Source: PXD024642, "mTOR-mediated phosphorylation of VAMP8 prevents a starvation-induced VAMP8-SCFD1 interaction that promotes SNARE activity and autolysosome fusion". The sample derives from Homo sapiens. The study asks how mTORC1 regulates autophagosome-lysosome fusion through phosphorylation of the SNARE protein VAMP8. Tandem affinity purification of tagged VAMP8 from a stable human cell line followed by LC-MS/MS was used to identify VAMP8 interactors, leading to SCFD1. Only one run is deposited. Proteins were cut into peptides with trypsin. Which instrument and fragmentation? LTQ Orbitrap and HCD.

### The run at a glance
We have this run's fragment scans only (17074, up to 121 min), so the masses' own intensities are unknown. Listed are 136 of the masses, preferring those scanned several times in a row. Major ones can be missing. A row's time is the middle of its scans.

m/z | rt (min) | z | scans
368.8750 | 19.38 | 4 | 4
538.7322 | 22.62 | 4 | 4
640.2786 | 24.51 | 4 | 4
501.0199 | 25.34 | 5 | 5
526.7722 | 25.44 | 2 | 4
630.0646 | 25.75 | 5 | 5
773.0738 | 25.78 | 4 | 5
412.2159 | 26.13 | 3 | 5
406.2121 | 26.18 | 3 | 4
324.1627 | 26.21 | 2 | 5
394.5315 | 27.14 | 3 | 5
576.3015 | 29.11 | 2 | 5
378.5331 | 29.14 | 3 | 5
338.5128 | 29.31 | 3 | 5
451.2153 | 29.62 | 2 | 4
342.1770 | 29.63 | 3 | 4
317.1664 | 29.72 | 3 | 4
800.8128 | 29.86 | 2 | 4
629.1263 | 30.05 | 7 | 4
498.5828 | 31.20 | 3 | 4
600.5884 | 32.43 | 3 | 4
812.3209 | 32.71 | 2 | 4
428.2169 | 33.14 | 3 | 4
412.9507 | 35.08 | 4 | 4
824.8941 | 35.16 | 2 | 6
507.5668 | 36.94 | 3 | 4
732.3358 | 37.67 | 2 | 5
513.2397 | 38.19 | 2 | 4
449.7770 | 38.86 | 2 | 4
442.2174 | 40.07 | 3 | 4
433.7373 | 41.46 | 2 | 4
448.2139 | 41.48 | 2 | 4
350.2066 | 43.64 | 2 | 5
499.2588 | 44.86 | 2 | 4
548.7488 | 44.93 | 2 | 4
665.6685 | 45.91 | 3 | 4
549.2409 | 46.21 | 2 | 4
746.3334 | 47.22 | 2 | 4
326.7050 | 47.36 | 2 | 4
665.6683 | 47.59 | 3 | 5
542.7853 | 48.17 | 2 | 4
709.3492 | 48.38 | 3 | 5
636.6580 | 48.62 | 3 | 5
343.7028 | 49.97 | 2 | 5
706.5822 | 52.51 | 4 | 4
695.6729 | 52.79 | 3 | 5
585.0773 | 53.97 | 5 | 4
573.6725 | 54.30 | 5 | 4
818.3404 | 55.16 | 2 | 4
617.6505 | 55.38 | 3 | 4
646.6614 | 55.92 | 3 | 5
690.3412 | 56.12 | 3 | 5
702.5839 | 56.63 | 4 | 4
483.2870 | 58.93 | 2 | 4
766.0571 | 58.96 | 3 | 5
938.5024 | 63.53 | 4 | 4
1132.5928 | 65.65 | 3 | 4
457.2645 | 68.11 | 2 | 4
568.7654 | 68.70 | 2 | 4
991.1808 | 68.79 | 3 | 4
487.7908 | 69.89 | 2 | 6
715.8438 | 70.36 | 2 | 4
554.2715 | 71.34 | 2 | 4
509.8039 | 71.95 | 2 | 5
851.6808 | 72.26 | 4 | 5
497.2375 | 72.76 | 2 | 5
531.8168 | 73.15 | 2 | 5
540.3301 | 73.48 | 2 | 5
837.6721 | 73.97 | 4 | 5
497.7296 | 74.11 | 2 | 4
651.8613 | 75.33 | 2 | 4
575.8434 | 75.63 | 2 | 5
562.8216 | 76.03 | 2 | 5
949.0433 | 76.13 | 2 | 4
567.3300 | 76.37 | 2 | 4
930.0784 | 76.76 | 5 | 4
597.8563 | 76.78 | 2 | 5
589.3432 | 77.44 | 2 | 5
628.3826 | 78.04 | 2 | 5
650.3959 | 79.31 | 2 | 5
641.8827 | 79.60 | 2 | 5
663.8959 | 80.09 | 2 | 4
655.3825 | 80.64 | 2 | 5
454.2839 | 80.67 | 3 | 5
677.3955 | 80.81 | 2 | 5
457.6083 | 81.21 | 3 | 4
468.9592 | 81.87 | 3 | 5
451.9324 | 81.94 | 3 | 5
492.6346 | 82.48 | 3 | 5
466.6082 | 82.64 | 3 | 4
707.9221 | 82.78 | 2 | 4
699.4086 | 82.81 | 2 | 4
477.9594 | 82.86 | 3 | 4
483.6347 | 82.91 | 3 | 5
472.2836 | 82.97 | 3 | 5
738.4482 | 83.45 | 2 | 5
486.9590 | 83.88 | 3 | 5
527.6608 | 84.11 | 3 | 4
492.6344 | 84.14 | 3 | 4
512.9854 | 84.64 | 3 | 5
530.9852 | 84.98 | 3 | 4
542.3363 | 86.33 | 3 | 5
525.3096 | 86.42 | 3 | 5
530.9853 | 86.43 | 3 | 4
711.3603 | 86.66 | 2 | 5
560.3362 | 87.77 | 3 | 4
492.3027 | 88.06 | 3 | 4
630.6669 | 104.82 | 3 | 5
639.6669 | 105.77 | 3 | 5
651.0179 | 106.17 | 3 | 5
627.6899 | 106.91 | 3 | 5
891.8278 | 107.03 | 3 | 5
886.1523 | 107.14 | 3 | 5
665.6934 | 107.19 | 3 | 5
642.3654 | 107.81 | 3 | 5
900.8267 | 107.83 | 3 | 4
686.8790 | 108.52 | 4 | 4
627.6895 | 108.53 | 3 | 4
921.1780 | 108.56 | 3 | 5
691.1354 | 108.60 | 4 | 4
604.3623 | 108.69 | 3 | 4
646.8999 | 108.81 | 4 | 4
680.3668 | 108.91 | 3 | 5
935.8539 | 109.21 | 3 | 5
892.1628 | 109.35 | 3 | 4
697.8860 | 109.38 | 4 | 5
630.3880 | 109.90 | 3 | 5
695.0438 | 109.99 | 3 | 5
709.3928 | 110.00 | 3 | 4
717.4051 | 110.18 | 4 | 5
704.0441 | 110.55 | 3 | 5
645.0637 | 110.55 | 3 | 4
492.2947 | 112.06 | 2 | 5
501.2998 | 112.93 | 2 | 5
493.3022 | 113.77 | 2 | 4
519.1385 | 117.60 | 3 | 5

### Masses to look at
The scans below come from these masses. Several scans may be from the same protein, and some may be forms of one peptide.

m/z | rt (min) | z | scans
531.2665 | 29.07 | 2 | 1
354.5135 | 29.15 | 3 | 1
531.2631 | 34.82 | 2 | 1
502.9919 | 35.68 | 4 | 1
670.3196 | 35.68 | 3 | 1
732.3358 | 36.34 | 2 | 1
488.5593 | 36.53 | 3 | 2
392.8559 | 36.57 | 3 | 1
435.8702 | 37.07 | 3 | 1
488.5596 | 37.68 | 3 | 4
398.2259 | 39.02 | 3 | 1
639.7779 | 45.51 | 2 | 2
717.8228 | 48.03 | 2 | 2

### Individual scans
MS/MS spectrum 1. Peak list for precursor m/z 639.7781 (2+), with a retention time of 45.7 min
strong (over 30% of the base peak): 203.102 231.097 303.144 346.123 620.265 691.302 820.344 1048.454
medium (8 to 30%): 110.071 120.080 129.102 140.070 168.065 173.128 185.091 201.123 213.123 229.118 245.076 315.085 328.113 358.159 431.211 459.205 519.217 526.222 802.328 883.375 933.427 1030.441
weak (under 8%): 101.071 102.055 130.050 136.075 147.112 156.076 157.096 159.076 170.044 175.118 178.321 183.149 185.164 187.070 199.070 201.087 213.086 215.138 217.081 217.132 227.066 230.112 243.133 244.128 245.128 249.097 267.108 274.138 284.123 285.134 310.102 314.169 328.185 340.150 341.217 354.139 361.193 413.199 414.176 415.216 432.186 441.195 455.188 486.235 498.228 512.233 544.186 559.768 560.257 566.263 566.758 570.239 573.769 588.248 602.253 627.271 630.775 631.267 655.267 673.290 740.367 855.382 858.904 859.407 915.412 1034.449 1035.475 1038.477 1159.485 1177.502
Best candidate: TEDLEATSEHF
P(correct): 99%
Matched peaks: 303.14 -> y2 | 432.19 -> y3 | 519.22 -> y4 | 620.27 -> y5 | 691.30 -> y6 | 820.34 -> y7 | 933.43 -> y8 | 1048.45 -> y9 | 1177.50 -> y10 | 231.10 -> b2 | 346.12 -> b3 | 459.21 -> b4 | 588.25 -> b5 | 285.13 -> y2-H2O | 414.18 -> y3-H2O | 602.25 -> y5-H2O | 673.29 -> y6-H2O | 802.33 -> y7-H2O | 915.41 -> y8-H2O | 1030.44 -> y9-H2O | 1159.49 -> y10-H2O | 213.09 -> b2-H2O | 328.11 -> b3-H2O | 441.20 -> b4-H2O | 570.24 -> b5-H2O | 203.10 -> a2 | 431.21 -> a4 | 560.26 -> a5 | 630.78 -> precursor-H2O^2+ | 631.27 -> precursor-NH3^2+ | 199.07 -> SE-H2O internal | 201.09 -> EA internal | 201.12 -> DL-CO internal | 215.14 -> LE-CO internal | 217.08 -> SE internal | 227.07 -> ED-H2O internal | 229.12 -> DL internal | 243.13 -> LE internal | 245.08 -> ED internal | 249.10 -> EH-H2O internal | 267.11 -> EH internal | 314.17 -> LEA internal | 340.15 -> EDL-H2O internal | 354.14 -> SEH internal | 358.16 -> EDL internal | 415.22 -> LEAT internal | 455.19 -> TSEH internal | 102.06 -> imm(E) | 110.07 -> imm(H) | 120.08 -> imm(F)

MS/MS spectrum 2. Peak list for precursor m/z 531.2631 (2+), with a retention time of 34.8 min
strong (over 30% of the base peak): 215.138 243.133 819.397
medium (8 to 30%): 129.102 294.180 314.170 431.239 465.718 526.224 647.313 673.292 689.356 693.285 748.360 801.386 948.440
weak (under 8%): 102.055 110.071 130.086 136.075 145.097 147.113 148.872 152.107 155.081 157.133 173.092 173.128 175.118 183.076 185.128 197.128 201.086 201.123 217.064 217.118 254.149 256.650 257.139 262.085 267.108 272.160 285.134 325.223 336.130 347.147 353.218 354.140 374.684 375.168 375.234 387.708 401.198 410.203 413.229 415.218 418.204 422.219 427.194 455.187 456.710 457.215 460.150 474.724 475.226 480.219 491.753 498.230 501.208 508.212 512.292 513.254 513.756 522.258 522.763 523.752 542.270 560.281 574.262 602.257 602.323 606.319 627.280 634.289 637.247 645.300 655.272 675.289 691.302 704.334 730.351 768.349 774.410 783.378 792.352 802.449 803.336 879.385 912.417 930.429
Best candidate: LEATSEHFK
P(correct): 90%
Matched peaks: 147.11 -> y1 | 294.18 -> y2 | 431.24 -> y3 | 560.28 -> y4 | 647.31 -> y5 | 748.36 -> y6 | 374.68 -> y6^2+ | 819.40 -> y7 | 410.20 -> y7^2+ | 948.44 -> y8 | 474.72 -> y8^2+ | 243.13 -> b2 | 314.17 -> b3 | 415.22 -> b4 | 768.35 -> b7 | 129.10 -> y1-H2O | 130.09 -> y1-NH3 | 413.23 -> y3-H2O | 542.27 -> y4-H2O | 730.35 -> y6-H2O | 801.39 -> y7-H2O | 401.20 -> y7-H2O^2+ | 930.43 -> y8-H2O | 465.72 -> y8-H2O^2+ | 215.14 -> a2 | 522.26 -> precursor-H2O^2+ | 145.10 -> AT-CO internal | 155.08 -> AT-H2O internal | 173.09 -> AT internal | 183.08 -> EA-H2O internal | 201.09 -> EA internal | 257.14 -> HF-CO internal | 267.11 -> EH internal | 285.13 -> HF internal | 336.13 -> SEH-H2O internal | 354.14 -> SEH internal | 455.19 -> TSEH internal | 501.21 -> SEHF internal | 102.06 -> imm(E) | 110.07 -> imm(H)

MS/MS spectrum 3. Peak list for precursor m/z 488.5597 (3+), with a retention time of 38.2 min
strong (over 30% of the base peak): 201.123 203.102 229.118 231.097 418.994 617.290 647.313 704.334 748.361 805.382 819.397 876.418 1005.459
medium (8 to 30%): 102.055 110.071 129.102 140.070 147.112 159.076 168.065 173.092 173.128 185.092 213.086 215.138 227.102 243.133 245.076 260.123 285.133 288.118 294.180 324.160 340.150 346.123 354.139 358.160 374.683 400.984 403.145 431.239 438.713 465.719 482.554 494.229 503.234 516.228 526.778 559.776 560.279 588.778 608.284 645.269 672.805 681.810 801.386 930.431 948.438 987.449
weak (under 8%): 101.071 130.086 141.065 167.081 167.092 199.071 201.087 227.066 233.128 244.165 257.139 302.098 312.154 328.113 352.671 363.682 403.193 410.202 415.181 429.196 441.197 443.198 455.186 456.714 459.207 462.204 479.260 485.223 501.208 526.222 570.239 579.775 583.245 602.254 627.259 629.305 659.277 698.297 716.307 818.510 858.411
Against scan 1, this peptide measures about 185.12 Da heavier. Shared peaks include scan 1's b2, b3 and b4. Moved by the same mass: that scan's y7 to 1005.46 (y8 here).
Best candidate: TEDLE[+57.0215]ATSEHFK
P(correct): 90%
Matched peaks: 147.11 -> y1 | 294.18 -> y2 | 431.24 -> y3 | 560.28 -> y4 | 647.31 -> y5 | 324.16 -> y5^2+ | 748.36 -> y6 | 374.68 -> y6^2+ | 819.40 -> y7 | 410.20 -> y7^2+ | 1005.46 -> y8 | 503.23 -> y8^2+ | 559.78 -> y9^2+ | 617.29 -> y10^2+ | 681.81 -> y11^2+ | 231.10 -> b2 | 346.12 -> b3 | 459.21 -> b4 | 645.27 -> b5 | 716.31 -> b6 | 659.28 -> b11^2+ | 129.10 -> y1-H2O | 130.09 -> y1-NH3 | 629.31 -> y5-H2O | 801.39 -> y7-H2O | 987.45 -> y8-H2O | 494.23 -> y8-H2O^2+ | 608.28 -> y10-H2O^2+ | 672.81 -> y11-H2O^2+ | 213.09 -> b2-H2O | 328.11 -> b3-H2O | 441.20 -> b4-H2O | 627.26 -> b5-H2O | 698.30 -> b6-H2O | 203.10 -> a2 | 482.55 -> precursor-H2O^3+ | 173.09 -> AT internal | 201.12 -> DL-CO internal | 227.07 -> ED-H2O internal | 229.12 -> DL internal | 245.08 -> ED internal | 257.14 -> HF-CO internal | 260.12 -> ATS internal | 285.13 -> HF internal | 340.15 -> EDL-H2O internal | 354.14 -> SEH internal | 358.16 -> EDL internal | 415.18 -> DLE[+57.0215] internal | 455.19 -> TSEH internal | 501.21 -> SEHF internal | 102.06 -> imm(E) | 110.07 -> imm(H)

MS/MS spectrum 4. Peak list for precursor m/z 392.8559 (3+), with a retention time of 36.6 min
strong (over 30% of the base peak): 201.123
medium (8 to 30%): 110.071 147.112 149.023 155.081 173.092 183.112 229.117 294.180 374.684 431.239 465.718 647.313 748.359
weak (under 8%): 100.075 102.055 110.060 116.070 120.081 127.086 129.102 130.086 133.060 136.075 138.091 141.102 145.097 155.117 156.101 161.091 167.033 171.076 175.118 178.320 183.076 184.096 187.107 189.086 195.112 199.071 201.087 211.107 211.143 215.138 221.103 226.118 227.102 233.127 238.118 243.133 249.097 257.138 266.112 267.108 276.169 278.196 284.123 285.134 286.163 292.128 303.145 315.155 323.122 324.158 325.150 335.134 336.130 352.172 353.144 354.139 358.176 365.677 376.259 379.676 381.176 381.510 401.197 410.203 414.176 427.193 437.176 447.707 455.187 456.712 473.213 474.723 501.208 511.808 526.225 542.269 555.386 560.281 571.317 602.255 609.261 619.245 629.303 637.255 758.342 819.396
Against scan 2, the neutral mass is about 115.03 Da heavier. Recurring here: that scan's y3, y4, y5, y6, y6^2+, y7, y7^2+ and y8^2+.
Best candidate: DLEATSEHFK
P(correct): 99%
Matched peaks: 147.11 -> y1 | 294.18 -> y2 | 431.24 -> y3 | 560.28 -> y4 | 647.31 -> y5 | 324.16 -> y5^2+ | 748.36 -> y6 | 374.68 -> y6^2+ | 819.40 -> y7 | 410.20 -> y7^2+ | 474.72 -> y8^2+ | 229.12 -> b2 | 129.10 -> y1-H2O | 130.09 -> y1-NH3 | 276.17 -> y2-H2O | 542.27 -> y4-H2O | 629.30 -> y5-H2O | 315.16 -> y5-H2O^2+ | 365.68 -> y6-H2O^2+ | 401.20 -> y7-H2O^2+ | 465.72 -> y8-H2O^2+ | 211.11 -> b2-H2O | 201.12 -> a2 | 145.10 -> AT-CO internal | 155.08 -> AT-H2O internal | 161.09 -> TS-CO internal | 171.08 -> TS-H2O internal | 173.09 -> AT internal | 183.08 -> EA-H2O internal | 189.09 -> TS internal | 201.09 -> EA internal | 215.14 -> LE-CO internal | 243.13 -> LE internal | 249.10 -> EH-H2O internal | 257.14 -> HF-CO internal | 267.11 -> EH internal | 285.13 -> HF internal | 336.13 -> SEH-H2O internal | 354.14 -> SEH internal | 414.18 -> EHF internal | 455.19 -> TSEH internal | 501.21 -> SEHF internal | 102.06 -> imm(E) | 110.07 -> imm(H) | 120.08 -> imm(F)

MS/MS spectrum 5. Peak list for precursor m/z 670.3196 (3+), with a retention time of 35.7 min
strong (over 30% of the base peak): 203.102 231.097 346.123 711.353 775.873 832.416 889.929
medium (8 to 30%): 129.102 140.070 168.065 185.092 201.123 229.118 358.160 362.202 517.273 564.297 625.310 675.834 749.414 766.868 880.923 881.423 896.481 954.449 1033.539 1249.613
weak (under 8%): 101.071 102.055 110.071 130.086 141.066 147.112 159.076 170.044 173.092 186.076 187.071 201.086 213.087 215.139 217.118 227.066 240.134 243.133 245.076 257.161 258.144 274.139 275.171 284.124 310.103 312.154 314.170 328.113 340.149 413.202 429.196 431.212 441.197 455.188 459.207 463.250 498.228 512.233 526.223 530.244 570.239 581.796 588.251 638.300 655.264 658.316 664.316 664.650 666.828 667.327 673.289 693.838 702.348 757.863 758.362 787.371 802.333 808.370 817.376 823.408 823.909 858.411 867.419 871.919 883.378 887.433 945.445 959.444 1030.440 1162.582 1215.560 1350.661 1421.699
Relative to scan 3, this peptide measures about 545.28 Da heavier. The peaks in common include scan 3's b2, b3, b4 and y1. Shifted by that mass, divided by the ion's charge: scan 3's y8^2+ to 775.87 (y13^2+ here), y9^2+ to 832.42 (y14^2+ here), y10^2+ to 889.93 (y15^2+ here), y11^2+ to 954.45 (y16^2+ here).
Best candidate: TEDLEATSEHFK[+57.0215]TTSQK
P(correct): 90%
Matched peaks: 147.11 -> y1 | 275.17 -> y2 | 362.20 -> y3 | 463.25 -> y4 | 564.30 -> y5 | 749.41 -> y6 | 896.48 -> y7 | 1033.54 -> y8 | 517.27 -> y8^2+ | 1162.58 -> y9 | 581.80 -> y9^2+ | 1249.61 -> y10 | 625.31 -> y10^2+ | 1350.66 -> y11 | 675.83 -> y11^2+ | 1421.70 -> y12 | 711.35 -> y12^2+ | 775.87 -> y13^2+ | 832.42 -> y14^2+ | 889.93 -> y15^2+ | 954.45 -> y16^2+ | 231.10 -> b2 | 346.12 -> b3 | 459.21 -> b4 | 588.25 -> b5 | 129.10 -> y1-H2O | 130.09 -> y1-NH3 | 257.16 -> y2-H2O | 258.14 -> y2-NH3 | 173.09 -> y3-NH3^2+ | 274.14 -> y5-NH3^2+ | 666.83 -> y11-H2O^2+ | 667.33 -> y11-NH3^2+ | 702.35 -> y12-H2O^2+ | 766.87 -> y13-H2O^2+ | 823.41 -> y14-H2O^2+ | 823.91 -> y14-NH3^2+ | 880.92 -> y15-H2O^2+ | 881.42 -> y15-NH3^2+ | 945.45 -> y16-H2O^2+ | 213.09 -> b2-H2O | 328.11 -> b3-H2O | 441.20 -> b4-H2O | 570.24 -> b5-H2O | 203.10 -> a2 | 431.21 -> a4 | 664.32 -> precursor-H2O^3+ | 201.09 -> EA internal | 201.12 -> DL-CO internal | 215.14 -> LE-CO internal | 227.07 -> ED-H2O internal | 229.12 -> DL internal | 243.13 -> LE internal | 245.08 -> ED internal | 314.17 -> LEA internal | 340.15 -> EDL-H2O internal | 358.16 -> EDL internal | 429.20 -> DLEA internal | 455.19 -> TSEH internal | 101.07 -> imm(Q) | 102.06 -> imm(E) | 110.07 -> imm(H) | 664.65 -> precursor-H2O^3+ 13C

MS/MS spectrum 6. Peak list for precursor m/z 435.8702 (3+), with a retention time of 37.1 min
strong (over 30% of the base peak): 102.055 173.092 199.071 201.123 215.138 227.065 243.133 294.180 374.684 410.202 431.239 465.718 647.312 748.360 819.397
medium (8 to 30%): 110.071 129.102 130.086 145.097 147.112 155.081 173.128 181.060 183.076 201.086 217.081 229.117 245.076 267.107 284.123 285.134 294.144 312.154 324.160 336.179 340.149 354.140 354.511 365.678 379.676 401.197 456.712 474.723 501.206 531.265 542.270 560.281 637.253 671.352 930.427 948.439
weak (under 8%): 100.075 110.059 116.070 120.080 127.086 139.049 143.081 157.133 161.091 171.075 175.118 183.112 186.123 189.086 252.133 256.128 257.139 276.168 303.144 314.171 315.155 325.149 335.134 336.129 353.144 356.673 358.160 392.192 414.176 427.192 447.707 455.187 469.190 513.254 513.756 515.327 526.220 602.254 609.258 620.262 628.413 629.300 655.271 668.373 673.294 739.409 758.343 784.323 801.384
Compared with scan 4, this peptide measures about 129.04 Da heavier. Recurring here: scan 4's y4, y5, y5^2+, y6, y6^2+, y7, y7^2+ and y8^2+. Shifted by that mass: that scan's b2 to 358.16 (b3 here).
Best candidate: EDLEATSEHFK
P(correct): 99%
Matched peaks: 147.11 -> y1 | 294.18 -> y2 | 431.24 -> y3 | 560.28 -> y4 | 647.31 -> y5 | 324.16 -> y5^2+ | 748.36 -> y6 | 374.68 -> y6^2+ | 819.40 -> y7 | 410.20 -> y7^2+ | 948.44 -> y8 | 474.72 -> y8^2+ | 531.27 -> y9^2+ | 354.51 -> y9^3+ | 245.08 -> b2 | 358.16 -> b3 | 129.10 -> y1-H2O | 130.09 -> y1-NH3 | 276.17 -> y2-H2O | 542.27 -> y4-H2O | 629.30 -> y5-H2O | 315.16 -> y5-H2O^2+ | 365.68 -> y6-H2O^2+ | 801.38 -> y7-H2O | 401.20 -> y7-H2O^2+ | 930.43 -> y8-H2O | 465.72 -> y8-H2O^2+ | 227.07 -> b2-H2O | 340.15 -> b3-H2O | 469.19 -> b4-H2O | 102.06 -> a1 | 217.08 -> a2 | 145.10 -> AT-CO internal | 155.08 -> AT-H2O internal | 161.09 -> TS-CO internal | 171.08 -> TS-H2O internal | 173.09 -> AT internal | 183.08 -> EA-H2O internal | 189.09 -> TS internal | 201.09 -> EA internal | 201.12 -> DL-CO internal | 215.14 -> LE-CO internal | 229.12 -> DL internal | 243.13 -> LE internal | 257.14 -> HF-CO internal | 267.11 -> EH internal | 285.13 -> HF internal | 314.17 -> LEA internal | 336.13 -> SEH-H2O internal | 354.14 -> SEH internal | 414.18 -> EHF internal | 455.19 -> TSEH internal | 501.21 -> SEHF internal | 110.07 -> imm(H) | 120.08 -> imm(F)

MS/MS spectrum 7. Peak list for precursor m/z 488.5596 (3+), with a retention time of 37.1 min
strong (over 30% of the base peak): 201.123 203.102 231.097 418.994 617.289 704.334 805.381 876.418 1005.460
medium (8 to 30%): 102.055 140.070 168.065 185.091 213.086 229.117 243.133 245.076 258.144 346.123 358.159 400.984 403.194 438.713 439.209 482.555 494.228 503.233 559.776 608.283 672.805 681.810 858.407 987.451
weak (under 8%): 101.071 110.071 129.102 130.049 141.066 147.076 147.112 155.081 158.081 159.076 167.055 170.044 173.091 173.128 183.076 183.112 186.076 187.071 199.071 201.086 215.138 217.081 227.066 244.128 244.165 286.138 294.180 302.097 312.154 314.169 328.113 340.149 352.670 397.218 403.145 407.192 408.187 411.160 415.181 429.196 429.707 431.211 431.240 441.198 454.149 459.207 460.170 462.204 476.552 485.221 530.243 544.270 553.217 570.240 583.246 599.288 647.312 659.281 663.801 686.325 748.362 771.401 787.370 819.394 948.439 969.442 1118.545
Same precursor as scan 3. A modification may sit on another residue here, which would move the fragments between the two sites. Shared peaks include that scan's y1, y2, y3, y8, y8^2+, y9^2+, y10^2+ and y11^2+.
Best candidate: TEDLEATSE[+57.0215]HFK
P(correct): 70%
Matched peaks: 147.11 -> y1 | 294.18 -> y2 | 431.24 -> y3 | 704.33 -> y5 | 352.67 -> y5^2+ | 805.38 -> y6 | 403.19 -> y6^2+ | 876.42 -> y7 | 438.71 -> y7^2+ | 1005.46 -> y8 | 503.23 -> y8^2+ | 1118.55 -> y9 | 559.78 -> y9^2+ | 617.29 -> y10^2+ | 681.81 -> y11^2+ | 231.10 -> b2 | 346.12 -> b3 | 459.21 -> b4 | 659.28 -> b6 | 129.10 -> y1-H2O | 599.29 -> y4-H2O | 686.33 -> y5-H2O | 787.37 -> y6-H2O | 858.41 -> y7-H2O | 429.71 -> y7-H2O^2+ | 987.45 -> y8-H2O | 494.23 -> y8-H2O^2+ | 608.28 -> y10-H2O^2+ | 672.81 -> y11-H2O^2+ | 213.09 -> b2-H2O | 328.11 -> b3-H2O | 441.20 -> b4-H2O | 570.24 -> b5-H2O | 203.10 -> a2 | 431.21 -> a4 | 482.56 -> precursor-H2O^3+ | 155.08 -> AT-H2O internal | 173.09 -> AT internal | 183.08 -> EA-H2O internal | 201.09 -> EA internal | 201.12 -> DL-CO internal | 215.14 -> LE-CO internal | 217.08 -> ED-CO internal | 227.07 -> ED-H2O internal | 229.12 -> DL internal | 243.13 -> LE internal | 245.08 -> ED internal | 314.17 -> LEA internal | 340.15 -> EDL-H2O internal | 358.16 -> EDL internal | 411.16 -> SE[+57.0215]H internal | 429.20 -> DLEA internal | 102.06 -> imm(E) | 110.07 -> imm(H)

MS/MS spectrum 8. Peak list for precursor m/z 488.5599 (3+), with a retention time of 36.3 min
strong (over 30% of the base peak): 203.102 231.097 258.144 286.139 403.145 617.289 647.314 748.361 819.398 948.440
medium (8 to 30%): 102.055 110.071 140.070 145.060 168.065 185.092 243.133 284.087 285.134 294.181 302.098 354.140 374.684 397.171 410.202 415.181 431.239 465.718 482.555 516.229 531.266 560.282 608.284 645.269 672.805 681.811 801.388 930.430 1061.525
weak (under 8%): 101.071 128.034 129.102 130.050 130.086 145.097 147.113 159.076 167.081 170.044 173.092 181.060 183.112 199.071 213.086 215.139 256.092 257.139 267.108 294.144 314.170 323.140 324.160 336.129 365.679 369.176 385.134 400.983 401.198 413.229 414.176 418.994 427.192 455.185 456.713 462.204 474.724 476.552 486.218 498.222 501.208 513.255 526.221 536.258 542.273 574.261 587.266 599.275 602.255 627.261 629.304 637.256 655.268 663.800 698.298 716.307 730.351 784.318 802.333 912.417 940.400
Same precursor as scan 3, but 2 min earlier. A modification may sit on another residue here, which would move the fragments between the two sites. The peaks in common include scan 3's y5, y5^2+, y6, y6^2+, y7, y7^2+, y10^2+ and y11^2+.
Best candidate: TED[+57.0215]LEATSEHFK
P(correct): 90%
Matched peaks: 147.11 -> y1 | 294.18 -> y2 | 431.24 -> y3 | 560.28 -> y4 | 647.31 -> y5 | 324.16 -> y5^2+ | 748.36 -> y6 | 374.68 -> y6^2+ | 819.40 -> y7 | 410.20 -> y7^2+ | 948.44 -> y8 | 474.72 -> y8^2+ | 1061.53 -> y9 | 531.27 -> y9^2+ | 617.29 -> y10^2+ | 681.81 -> y11^2+ | 231.10 -> b2 | 403.15 -> b3 | 516.23 -> b4 | 645.27 -> b5 | 716.31 -> b6 | 129.10 -> y1-H2O | 130.09 -> y1-NH3 | 413.23 -> y3-H2O | 542.27 -> y4-H2O | 629.30 -> y5-H2O | 730.35 -> y6-H2O | 365.68 -> y6-H2O^2+ | 801.39 -> y7-H2O | 401.20 -> y7-H2O^2+ | 930.43 -> y8-H2O | 465.72 -> y8-H2O^2+ | 608.28 -> y10-H2O^2+ | 672.81 -> y11-H2O^2+ | 213.09 -> b2-H2O | 385.13 -> b3-H2O | 498.22 -> b4-H2O | 627.26 -> b5-H2O | 698.30 -> b6-H2O | 203.10 -> a2 | 482.56 -> precursor-H2O^3+ | 145.10 -> AT-CO internal | 173.09 -> AT internal | 215.14 -> LE-CO internal | 243.13 -> LE internal | 257.14 -> HF-CO internal | 258.14 -> D[+57.0215]L-CO internal | 267.11 -> EH internal | 284.09 -> ED[+57.0215]-H2O internal | 285.13 -> HF internal | 286.14 -> D[+57.0215]L internal | 302.10 -> ED[+57.0215] internal | 314.17 -> LEA internal | 336.13 -> SEH-H2O internal | 354.14 -> SEH internal | 397.17 -> ED[+57.0215]L-H2O internal | 414.18 -> EHF internal | 415.18 -> ED[+57.0215]L internal | 455.19 -> TSEH internal | 486.22 -> D[+57.0215]LEA internal | 501.21 -> SEHF internal | 102.06 -> imm(E) | 110.07 -> imm(H)

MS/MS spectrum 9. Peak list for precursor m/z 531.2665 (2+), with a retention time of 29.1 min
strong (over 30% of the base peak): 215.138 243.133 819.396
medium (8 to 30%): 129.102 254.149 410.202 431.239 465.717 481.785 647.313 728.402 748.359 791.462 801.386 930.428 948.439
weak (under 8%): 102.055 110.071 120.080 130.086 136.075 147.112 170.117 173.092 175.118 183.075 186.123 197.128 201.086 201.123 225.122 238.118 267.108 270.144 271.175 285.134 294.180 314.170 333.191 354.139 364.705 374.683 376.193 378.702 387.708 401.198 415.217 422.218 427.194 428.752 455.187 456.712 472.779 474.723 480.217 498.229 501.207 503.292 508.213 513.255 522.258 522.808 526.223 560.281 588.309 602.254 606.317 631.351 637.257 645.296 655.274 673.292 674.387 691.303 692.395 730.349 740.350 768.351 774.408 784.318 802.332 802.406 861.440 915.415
The same precursor as scan 2, but 6 min earlier. Shared peaks include that scan's y4, y5, y6, y6^2+, y7, y7^2+, y8 and y8^2+.
Best candidate: LEATSEHFK
P(correct): 99%
Matched peaks: 147.11 -> y1 | 294.18 -> y2 | 431.24 -> y3 | 560.28 -> y4 | 647.31 -> y5 | 748.36 -> y6 | 374.68 -> y6^2+ | 819.40 -> y7 | 410.20 -> y7^2+ | 948.44 -> y8 | 474.72 -> y8^2+ | 243.13 -> b2 | 314.17 -> b3 | 415.22 -> b4 | 768.35 -> b7 | 915.42 -> b8 | 129.10 -> y1-H2O | 130.09 -> y1-NH3 | 730.35 -> y6-H2O | 801.39 -> y7-H2O | 401.20 -> y7-H2O^2+ | 930.43 -> y8-H2O | 465.72 -> y8-H2O^2+ | 225.12 -> b2-H2O | 215.14 -> a2 | 740.35 -> a7 | 522.26 -> precursor-H2O^2+ | 173.09 -> AT internal | 183.08 -> EA-H2O internal | 201.09 -> EA internal | 267.11 -> EH internal | 285.13 -> HF internal | 354.14 -> SEH internal | 455.19 -> TSEH internal | 501.21 -> SEHF internal | 102.06 -> imm(E) | 110.07 -> imm(H) | 120.08 -> imm(F)

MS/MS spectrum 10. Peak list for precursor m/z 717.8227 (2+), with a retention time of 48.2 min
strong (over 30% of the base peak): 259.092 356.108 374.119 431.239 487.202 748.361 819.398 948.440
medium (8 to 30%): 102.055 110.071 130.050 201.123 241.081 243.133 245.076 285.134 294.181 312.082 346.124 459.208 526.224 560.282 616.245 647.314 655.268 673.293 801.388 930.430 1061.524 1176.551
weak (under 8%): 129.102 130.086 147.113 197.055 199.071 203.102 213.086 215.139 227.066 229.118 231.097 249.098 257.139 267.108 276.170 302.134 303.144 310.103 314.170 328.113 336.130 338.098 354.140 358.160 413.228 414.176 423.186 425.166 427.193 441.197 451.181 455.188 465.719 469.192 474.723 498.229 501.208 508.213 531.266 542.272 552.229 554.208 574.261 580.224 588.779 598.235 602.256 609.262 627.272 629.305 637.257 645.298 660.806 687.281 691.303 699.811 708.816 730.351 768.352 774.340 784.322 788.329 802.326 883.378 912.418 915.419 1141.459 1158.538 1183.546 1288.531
Against scan 3, the neutral mass is about 29.03 Da lighter. Recurring here: that scan's y1, y2, y3, y4, y5, y6 and y7. Moved by the same mass: scan 3's b5 to 616.25, b6 to 687.28.
Best candidate: [+27.9949]-TEDLEATSEHFK
P(correct): 85%
Matched peaks: 147.11 -> y1 | 294.18 -> y2 | 431.24 -> y3 | 560.28 -> y4 | 647.31 -> y5 | 748.36 -> y6 | 819.40 -> y7 | 948.44 -> y8 | 474.72 -> y8^2+ | 1061.52 -> y9 | 531.27 -> y9^2+ | 1176.55 -> y10 | 588.78 -> y10^2+ | 130.05 -> b1 | 259.09 -> b2 | 374.12 -> b3 | 487.20 -> b4 | 616.25 -> b5 | 687.28 -> b6 | 788.33 -> b7 | 1141.46 -> b10 | 1288.53 -> b11 | 129.10 -> y1-H2O | 130.09 -> y1-NH3 | 276.17 -> y2-H2O | 413.23 -> y3-H2O | 542.27 -> y4-H2O | 629.31 -> y5-H2O | 730.35 -> y6-H2O | 801.39 -> y7-H2O | 930.43 -> y8-H2O | 465.72 -> y8-H2O^2+ | 1158.54 -> y10-H2O | 241.08 -> b2-H2O | 356.11 -> b3-H2O | 469.19 -> b4-H2O | 598.24 -> b5-H2O | 102.06 -> a1 | 231.10 -> a2 | 346.12 -> a3 | 459.21 -> a4 | 708.82 -> precursor-H2O^2+ | 201.12 -> DL-CO internal | 215.14 -> LE-CO internal | 227.07 -> ED-H2O internal | 229.12 -> DL internal | 243.13 -> LE internal | 245.08 -> ED internal | 249.10 -> EH-H2O internal | 257.14 -> HF-CO internal | 267.11 -> EH internal | 285.13 -> HF internal | 302.13 -> EAT internal | 314.17 -> LEA internal | 336.13 -> SEH-H2O internal | 354.14 -> SEH internal | 358.16 -> EDL internal | 414.18 -> EHF internal | 455.19 -> TSEH internal | 501.21 -> SEHF internal | 110.07 -> imm(H)

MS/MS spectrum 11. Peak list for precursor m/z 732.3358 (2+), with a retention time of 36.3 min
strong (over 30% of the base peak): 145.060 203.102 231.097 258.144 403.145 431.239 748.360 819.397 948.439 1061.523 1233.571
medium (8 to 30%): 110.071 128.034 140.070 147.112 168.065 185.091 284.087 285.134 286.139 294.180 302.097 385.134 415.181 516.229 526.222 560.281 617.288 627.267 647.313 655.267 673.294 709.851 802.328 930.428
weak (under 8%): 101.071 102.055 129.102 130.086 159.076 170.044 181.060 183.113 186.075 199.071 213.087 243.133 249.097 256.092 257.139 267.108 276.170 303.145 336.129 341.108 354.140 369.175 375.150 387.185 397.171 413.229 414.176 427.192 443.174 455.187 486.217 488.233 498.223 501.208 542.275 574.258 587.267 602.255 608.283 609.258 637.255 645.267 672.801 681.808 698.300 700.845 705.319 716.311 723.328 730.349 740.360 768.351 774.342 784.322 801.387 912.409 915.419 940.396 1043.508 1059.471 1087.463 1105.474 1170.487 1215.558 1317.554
Same neutral mass as scan 3, in a different charge state, but 2 min earlier. A modification may sit on another residue here, which would move the fragments between the two sites. Recurring here: scan 3's y2, y3, y4, y5, y6, y7, y10^2+ and y11^2+.
Best candidate: TED[+57.0215]LEATSEHFK
P(correct): 90%
Matched peaks: 147.11 -> y1 | 294.18 -> y2 | 431.24 -> y3 | 560.28 -> y4 | 647.31 -> y5 | 748.36 -> y6 | 819.40 -> y7 | 948.44 -> y8 | 1061.52 -> y9 | 1233.57 -> y10 | 617.29 -> y10^2+ | 681.81 -> y11^2+ | 231.10 -> b2 | 403.15 -> b3 | 516.23 -> b4 | 645.27 -> b5 | 716.31 -> b6 | 1170.49 -> b10 | 1317.55 -> b11 | 129.10 -> y1-H2O | 130.09 -> y1-NH3 | 276.17 -> y2-H2O | 413.23 -> y3-H2O | 542.28 -> y4-H2O | 730.35 -> y6-H2O | 801.39 -> y7-H2O | 930.43 -> y8-H2O | 1043.51 -> y9-H2O | 1215.56 -> y10-H2O | 608.28 -> y10-H2O^2+ | 672.80 -> y11-H2O^2+ | 673.29 -> y11-NH3^2+ | 213.09 -> b2-H2O | 385.13 -> b3-H2O | 498.22 -> b4-H2O | 698.30 -> b6-H2O | 203.10 -> a2 | 375.15 -> a3 | 488.23 -> a4 | 723.33 -> precursor-H2O^2+ | 243.13 -> LE internal | 249.10 -> EH-H2O internal | 257.14 -> HF-CO internal | 258.14 -> D[+57.0215]L-CO internal | 267.11 -> EH internal | 284.09 -> ED[+57.0215]-H2O internal | 285.13 -> HF internal | 286.14 -> D[+57.0215]L internal | 302.10 -> ED[+57.0215] internal | 336.13 -> SEH-H2O internal | 354.14 -> SEH internal | 397.17 -> ED[+57.0215]L-H2O internal | 414.18 -> EHF internal | 415.18 -> ED[+57.0215]L internal | 455.19 -> TSEH internal | 486.22 -> D[+57.0215]LEA internal | 501.21 -> SEHF internal | 102.06 -> imm(E) | 110.07 -> imm(H)

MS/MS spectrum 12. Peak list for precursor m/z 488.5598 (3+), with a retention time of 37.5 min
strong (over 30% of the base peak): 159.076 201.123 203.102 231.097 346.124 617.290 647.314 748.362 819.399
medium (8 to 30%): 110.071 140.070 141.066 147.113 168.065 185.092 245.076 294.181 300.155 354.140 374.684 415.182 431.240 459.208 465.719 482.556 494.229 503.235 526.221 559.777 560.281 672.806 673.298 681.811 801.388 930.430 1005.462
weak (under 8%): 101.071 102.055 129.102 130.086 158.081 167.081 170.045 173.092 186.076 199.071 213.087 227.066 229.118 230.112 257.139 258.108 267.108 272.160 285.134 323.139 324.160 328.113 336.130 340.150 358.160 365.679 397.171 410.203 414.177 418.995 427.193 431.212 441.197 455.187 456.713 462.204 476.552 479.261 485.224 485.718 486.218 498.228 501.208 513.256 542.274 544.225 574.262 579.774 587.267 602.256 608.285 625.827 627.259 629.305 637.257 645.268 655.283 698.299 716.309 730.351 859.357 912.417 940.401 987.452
Same precursor as scan 3. Shared peaks include scan 3's y6^2+, y7, y7^2+, y8, y8^2+, y9^2+, y10^2+ and y11^2+.
Best candidate: TEDLE[+57.0215]ATSEHFK
P(correct): 90%
Matched peaks: 147.11 -> y1 | 294.18 -> y2 | 431.24 -> y3 | 560.28 -> y4 | 647.31 -> y5 | 324.16 -> y5^2+ | 748.36 -> y6 | 374.68 -> y6^2+ | 819.40 -> y7 | 410.20 -> y7^2+ | 1005.46 -> y8 | 503.24 -> y8^2+ | 559.78 -> y9^2+ | 617.29 -> y10^2+ | 681.81 -> y11^2+ | 231.10 -> b2 | 346.12 -> b3 | 459.21 -> b4 | 645.27 -> b5 | 716.31 -> b6 | 129.10 -> y1-H2O | 130.09 -> y1-NH3 | 542.27 -> y4-H2O | 629.31 -> y5-H2O | 730.35 -> y6-H2O | 365.68 -> y6-H2O^2+ | 801.39 -> y7-H2O | 987.45 -> y8-H2O | 494.23 -> y8-H2O^2+ | 608.29 -> y10-H2O^2+ | 672.81 -> y11-H2O^2+ | 673.30 -> y11-NH3^2+ | 213.09 -> b2-H2O | 328.11 -> b3-H2O | 441.20 -> b4-H2O | 627.26 -> b5-H2O | 698.30 -> b6-H2O | 203.10 -> a2 | 431.21 -> a4 | 482.56 -> precursor-H2O^3+ | 173.09 -> AT internal | 201.12 -> DL-CO internal | 227.07 -> ED-H2O internal | 229.12 -> DL internal | 230.11 -> E[+57.0215]A-CO internal | 245.08 -> ED internal | 257.14 -> HF-CO internal | 258.11 -> E[+57.0215]A internal | 267.11 -> EH internal | 272.16 -> LE[+57.0215]-CO internal | 285.13 -> HF internal | 300.16 -> LE[+57.0215] internal | 336.13 -> SEH-H2O internal | 340.15 -> EDL-H2O internal | 354.14 -> SEH internal | 358.16 -> EDL internal | 397.17 -> DLE[+57.0215]-H2O internal | 414.18 -> EHF internal | 415.18 -> DLE[+57.0215] internal | 455.19 -> TSEH internal | 486.22 -> DLE[+57.0215]A internal | 501.21 -> SEHF internal | 544.23 -> EDLE[+57.0215] internal | 102.06 -> imm(E) | 110.07 -> imm(H)

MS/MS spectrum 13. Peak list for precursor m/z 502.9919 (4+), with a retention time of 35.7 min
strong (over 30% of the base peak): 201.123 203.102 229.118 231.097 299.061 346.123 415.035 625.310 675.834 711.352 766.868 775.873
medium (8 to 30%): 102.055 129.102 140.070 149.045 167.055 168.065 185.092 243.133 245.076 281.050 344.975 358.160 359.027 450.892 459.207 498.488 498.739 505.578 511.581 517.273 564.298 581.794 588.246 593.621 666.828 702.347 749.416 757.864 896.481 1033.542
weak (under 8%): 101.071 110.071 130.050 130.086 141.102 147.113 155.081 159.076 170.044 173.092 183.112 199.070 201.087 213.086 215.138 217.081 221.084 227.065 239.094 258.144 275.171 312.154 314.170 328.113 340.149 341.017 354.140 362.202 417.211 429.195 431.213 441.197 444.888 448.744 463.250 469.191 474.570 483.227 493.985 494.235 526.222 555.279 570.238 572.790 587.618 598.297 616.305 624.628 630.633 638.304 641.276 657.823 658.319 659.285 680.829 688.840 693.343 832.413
The same neutral mass as scan 5, at another charge and at about the same time. The peaks in common include scan 5's y8, y8^2+, y9^2+, y10^2+, y11^2+, y12^2+, y13^2+ and y14^2+.
Best candidate: TEDLEATSEHFK[+57.0215]TTSQK
P(correct): 90%
Matched peaks: 147.11 -> y1 | 275.17 -> y2 | 362.20 -> y3 | 463.25 -> y4 | 564.30 -> y5 | 749.42 -> y6 | 896.48 -> y7 | 448.74 -> y7^2+ | 1033.54 -> y8 | 517.27 -> y8^2+ | 581.79 -> y9^2+ | 625.31 -> y10^2+ | 417.21 -> y10^3+ | 675.83 -> y11^2+ | 450.89 -> y11^3+ | 711.35 -> y12^2+ | 474.57 -> y12^3+ | 775.87 -> y13^2+ | 832.41 -> y14^2+ | 555.28 -> y14^3+ | 593.62 -> y15^3+ | 231.10 -> b2 | 346.12 -> b3 | 459.21 -> b4 | 588.25 -> b5 | 659.29 -> b6 | 129.10 -> y1-H2O | 130.09 -> y1-NH3 | 258.14 -> y2-NH3 | 173.09 -> y3-NH3^2+ | 572.79 -> y9-H2O^2+ | 616.31 -> y10-H2O^2+ | 666.83 -> y11-H2O^2+ | 702.35 -> y12-H2O^2+ | 766.87 -> y13-H2O^2+ | 213.09 -> b2-H2O | 328.11 -> b3-H2O | 441.20 -> b4-H2O | 570.24 -> b5-H2O | 641.28 -> b6-H2O | 203.10 -> a2 | 431.21 -> a4 | 498.49 -> precursor-H2O^4+ | 498.74 -> precursor-NH3^4+ | 199.07 -> SE-H2O internal | 201.09 -> EA internal | 201.12 -> DL-CO internal | 215.14 -> LE-CO internal | 217.08 -> SE internal | 227.07 -> ED-H2O internal | 229.12 -> DL internal | 243.13 -> LE internal | 245.08 -> ED internal | 314.17 -> LEA internal | 340.15 -> EDL-H2O internal | 354.14 -> SEH internal | 358.16 -> EDL internal | 429.20 -> DLEA internal | 101.07 -> imm(Q) | 102.06 -> imm(E) | 110.07 -> imm(H)

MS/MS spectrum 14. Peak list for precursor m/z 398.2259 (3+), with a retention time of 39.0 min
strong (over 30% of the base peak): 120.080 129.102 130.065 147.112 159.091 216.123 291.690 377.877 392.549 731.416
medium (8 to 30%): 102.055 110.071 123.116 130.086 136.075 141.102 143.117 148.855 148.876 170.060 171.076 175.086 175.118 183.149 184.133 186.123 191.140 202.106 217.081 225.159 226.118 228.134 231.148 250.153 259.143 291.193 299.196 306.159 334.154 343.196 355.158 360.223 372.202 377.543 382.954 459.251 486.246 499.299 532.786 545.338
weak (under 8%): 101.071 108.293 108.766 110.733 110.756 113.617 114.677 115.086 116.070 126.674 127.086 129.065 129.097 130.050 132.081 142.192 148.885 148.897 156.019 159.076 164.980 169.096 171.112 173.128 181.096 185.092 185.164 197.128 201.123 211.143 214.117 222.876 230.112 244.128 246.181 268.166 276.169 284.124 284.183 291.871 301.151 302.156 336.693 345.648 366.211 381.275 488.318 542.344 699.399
Best candidate: KFWWK[+57.0215]NVK
P(correct): 75%
Matched peaks: 147.11 -> y1 | 246.18 -> y2 | 360.22 -> y3 | 545.34 -> y4 | 731.42 -> y5 | 366.21 -> y5^2+ | 459.25 -> y6^2+ | 532.79 -> y7^2+ | 276.17 -> b2 | 129.10 -> y1-H2O | 130.09 -> y1-NH3 | 343.20 -> y3-NH3 | 259.14 -> b2-NH3 | 392.55 -> precursor-NH3^3+ | 486.25 -> WK[+57.0215]N internal | 120.08 -> imm(F) | 159.09 -> imm(W)

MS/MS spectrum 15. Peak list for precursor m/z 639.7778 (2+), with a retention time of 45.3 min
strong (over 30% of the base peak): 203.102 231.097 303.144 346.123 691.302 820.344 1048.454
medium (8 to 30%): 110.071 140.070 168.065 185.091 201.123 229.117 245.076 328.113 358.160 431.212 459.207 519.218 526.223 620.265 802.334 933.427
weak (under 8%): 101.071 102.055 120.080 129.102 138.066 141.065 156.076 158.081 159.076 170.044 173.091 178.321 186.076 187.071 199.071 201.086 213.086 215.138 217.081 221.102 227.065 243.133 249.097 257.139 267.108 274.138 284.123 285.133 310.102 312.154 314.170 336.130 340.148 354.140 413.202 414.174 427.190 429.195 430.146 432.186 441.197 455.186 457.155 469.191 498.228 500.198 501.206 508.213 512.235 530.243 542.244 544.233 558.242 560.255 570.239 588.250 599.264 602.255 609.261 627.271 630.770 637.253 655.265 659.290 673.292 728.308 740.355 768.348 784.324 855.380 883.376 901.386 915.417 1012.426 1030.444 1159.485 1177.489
Same precursor as scan 1 and at about the same time. Recurring here: scan 1's y3, y4, y5, y6, y7, y8, y9 and y10.
Best candidate: TEDLEATSEHF
P(correct): 99%
Matched peaks: 303.14 -> y2 | 432.19 -> y3 | 519.22 -> y4 | 620.27 -> y5 | 691.30 -> y6 | 820.34 -> y7 | 933.43 -> y8 | 1048.45 -> y9 | 1177.49 -> y10 | 231.10 -> b2 | 346.12 -> b3 | 459.21 -> b4 | 588.25 -> b5 | 659.29 -> b6 | 285.13 -> y2-H2O | 414.17 -> y3-H2O | 501.21 -> y4-H2O | 602.26 -> y5-H2O | 673.29 -> y6-H2O | 802.33 -> y7-H2O | 915.42 -> y8-H2O | 1030.44 -> y9-H2O | 1159.49 -> y10-H2O | 213.09 -> b2-H2O | 328.11 -> b3-H2O | 441.20 -> b4-H2O | 570.24 -> b5-H2O | 203.10 -> a2 | 431.21 -> a4 | 560.26 -> a5 | 630.77 -> precursor-H2O^2+ | 173.09 -> AT internal | 199.07 -> SE-H2O internal | 201.09 -> EA internal | 201.12 -> DL-CO internal | 215.14 -> LE-CO internal | 217.08 -> SE internal | 227.07 -> ED-H2O internal | 229.12 -> DL internal | 243.13 -> LE internal | 245.08 -> ED internal | 249.10 -> EH-H2O internal | 267.11 -> EH internal | 314.17 -> LEA internal | 336.13 -> SEH-H2O internal | 340.15 -> EDL-H2O internal | 354.14 -> SEH internal | 358.16 -> EDL internal | 429.20 -> DLEA internal | 455.19 -> TSEH internal | 102.06 -> imm(E) | 110.07 -> imm(H) | 120.08 -> imm(F)

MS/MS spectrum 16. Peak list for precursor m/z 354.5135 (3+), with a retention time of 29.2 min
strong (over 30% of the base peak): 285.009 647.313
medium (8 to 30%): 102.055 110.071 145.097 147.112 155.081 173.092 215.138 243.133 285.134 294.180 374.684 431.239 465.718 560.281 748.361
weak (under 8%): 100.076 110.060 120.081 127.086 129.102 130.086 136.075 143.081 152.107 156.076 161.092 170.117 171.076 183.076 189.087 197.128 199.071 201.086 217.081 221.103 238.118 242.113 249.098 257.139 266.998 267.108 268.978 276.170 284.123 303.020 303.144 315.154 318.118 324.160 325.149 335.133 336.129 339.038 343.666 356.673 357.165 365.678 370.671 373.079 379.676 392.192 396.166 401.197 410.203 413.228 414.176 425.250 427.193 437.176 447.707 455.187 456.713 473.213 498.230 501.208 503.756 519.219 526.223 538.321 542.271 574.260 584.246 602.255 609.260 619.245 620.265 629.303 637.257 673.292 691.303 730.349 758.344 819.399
The same neutral mass as scan 9, in a different charge state and at about the same time. The peaks in common include that scan's y2, y3, y4, y5, y6, y6^2+, y7 and y7^2+.
Best candidate: LEATSEHFK
P(correct): 99%
Matched peaks: 147.11 -> y1 | 294.18 -> y2 | 431.24 -> y3 | 560.28 -> y4 | 647.31 -> y5 | 324.16 -> y5^2+ | 748.36 -> y6 | 374.68 -> y6^2+ | 819.40 -> y7 | 410.20 -> y7^2+ | 243.13 -> b2 | 129.10 -> y1-H2O | 130.09 -> y1-NH3 | 276.17 -> y2-H2O | 413.23 -> y3-H2O | 542.27 -> y4-H2O | 629.30 -> y5-H2O | 315.15 -> y5-H2O^2+ | 730.35 -> y6-H2O | 365.68 -> y6-H2O^2+ | 401.20 -> y7-H2O^2+ | 465.72 -> y8-H2O^2+ | 215.14 -> a2 | 396.17 -> EHF-H2O internal | 414.18 -> EHF internal | 455.19 -> TSEH internal | 501.21 -> SEHF internal | 102.06 -> imm(E) | 110.07 -> imm(H) | 120.08 -> imm(F)

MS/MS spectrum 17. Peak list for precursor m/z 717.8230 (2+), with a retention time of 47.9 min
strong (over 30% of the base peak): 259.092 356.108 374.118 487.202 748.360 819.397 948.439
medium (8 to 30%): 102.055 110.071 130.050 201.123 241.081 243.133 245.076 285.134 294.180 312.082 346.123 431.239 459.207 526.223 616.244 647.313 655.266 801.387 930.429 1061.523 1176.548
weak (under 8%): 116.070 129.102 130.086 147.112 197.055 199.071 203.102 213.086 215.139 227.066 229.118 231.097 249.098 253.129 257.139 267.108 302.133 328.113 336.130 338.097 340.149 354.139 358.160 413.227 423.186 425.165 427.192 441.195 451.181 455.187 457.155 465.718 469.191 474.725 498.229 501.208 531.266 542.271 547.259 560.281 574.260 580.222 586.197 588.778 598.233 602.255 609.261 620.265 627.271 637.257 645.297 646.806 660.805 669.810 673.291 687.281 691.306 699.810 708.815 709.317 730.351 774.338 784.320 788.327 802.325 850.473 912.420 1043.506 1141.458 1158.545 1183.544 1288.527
The same precursor as scan 10 and at about the same time. Shared peaks include that scan's y6, y7, y8, y8^2+, y9, y9^2+, y10 and y10^2+.
Best candidate: [+27.9949]-TEDLEATSEHFK
P(correct): 85%
Matched peaks: 147.11 -> y1 | 294.18 -> y2 | 431.24 -> y3 | 560.28 -> y4 | 647.31 -> y5 | 748.36 -> y6 | 819.40 -> y7 | 948.44 -> y8 | 474.73 -> y8^2+ | 1061.52 -> y9 | 531.27 -> y9^2+ | 1176.55 -> y10 | 588.78 -> y10^2+ | 130.05 -> b1 | 259.09 -> b2 | 374.12 -> b3 | 487.20 -> b4 | 616.24 -> b5 | 687.28 -> b6 | 788.33 -> b7 | 1141.46 -> b10 | 1288.53 -> b11 | 129.10 -> y1-H2O | 130.09 -> y1-NH3 | 413.23 -> y3-H2O | 542.27 -> y4-H2O | 730.35 -> y6-H2O | 801.39 -> y7-H2O | 930.43 -> y8-H2O | 465.72 -> y8-H2O^2+ | 1043.51 -> y9-H2O | 1158.55 -> y10-H2O | 241.08 -> b2-H2O | 356.11 -> b3-H2O | 469.19 -> b4-H2O | 598.23 -> b5-H2O | 102.06 -> a1 | 231.10 -> a2 | 346.12 -> a3 | 459.21 -> a4 | 708.82 -> precursor-H2O^2+ | 201.12 -> DL-CO internal | 215.14 -> LE-CO internal | 227.07 -> ED-H2O internal | 229.12 -> DL internal | 243.13 -> LE internal | 245.08 -> ED internal | 249.10 -> EH-H2O internal | 257.14 -> HF-CO internal | 267.11 -> EH internal | 285.13 -> HF internal | 302.13 -> EAT internal | 336.13 -> SEH-H2O internal | 340.15 -> EDL-H2O internal | 354.14 -> SEH internal | 358.16 -> EDL internal | 455.19 -> TSEH internal | 501.21 -> SEHF internal | 110.07 -> imm(H) | 709.32 -> precursor-H2O^2+ 13C

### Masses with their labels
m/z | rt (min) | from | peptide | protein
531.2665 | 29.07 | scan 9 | LEATSEHFK | VAMP8
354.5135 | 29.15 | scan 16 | LEATSEHFK | VAMP8
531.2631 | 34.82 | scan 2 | LEATSEHFK | VAMP8
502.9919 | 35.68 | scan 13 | TEDLEATSEHFK[+57.0215]TTSQK | VAMP8
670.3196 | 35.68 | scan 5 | TEDLEATSEHFK[+57.0215]TTSQK | VAMP8
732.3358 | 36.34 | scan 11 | TED[+57.0215]LEATSEHFK | VAMP8
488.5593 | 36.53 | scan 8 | TED[+57.0215]LEATSEHFK | VAMP8
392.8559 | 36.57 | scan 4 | DLEATSEHFK | VAMP8
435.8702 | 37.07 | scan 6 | EDLEATSEHFK | VAMP8
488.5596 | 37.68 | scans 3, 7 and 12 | TEDLE[+57.0215]ATSEHFK | VAMP8
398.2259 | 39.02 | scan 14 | KFWWK[+57.0215]NVK (uncertain) | VAMP8, if the peptide is right
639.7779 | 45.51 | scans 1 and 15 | TEDLEATSEHF | VAMP8
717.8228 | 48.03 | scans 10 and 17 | [+27.9949]-TEDLEATSEHFK | VAMP8

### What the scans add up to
- Scans 1, 2, 3, 4, 5, 6, 8, 9, 10, 11, 12, 13, 15, 16 and 17: 6 peptides of Vesicle-associated membrane protein 8 (VAMP8, Q9BV40). These scans cover residues 48-64 of its 100 residues. Scans 7 and 14 may belong here too.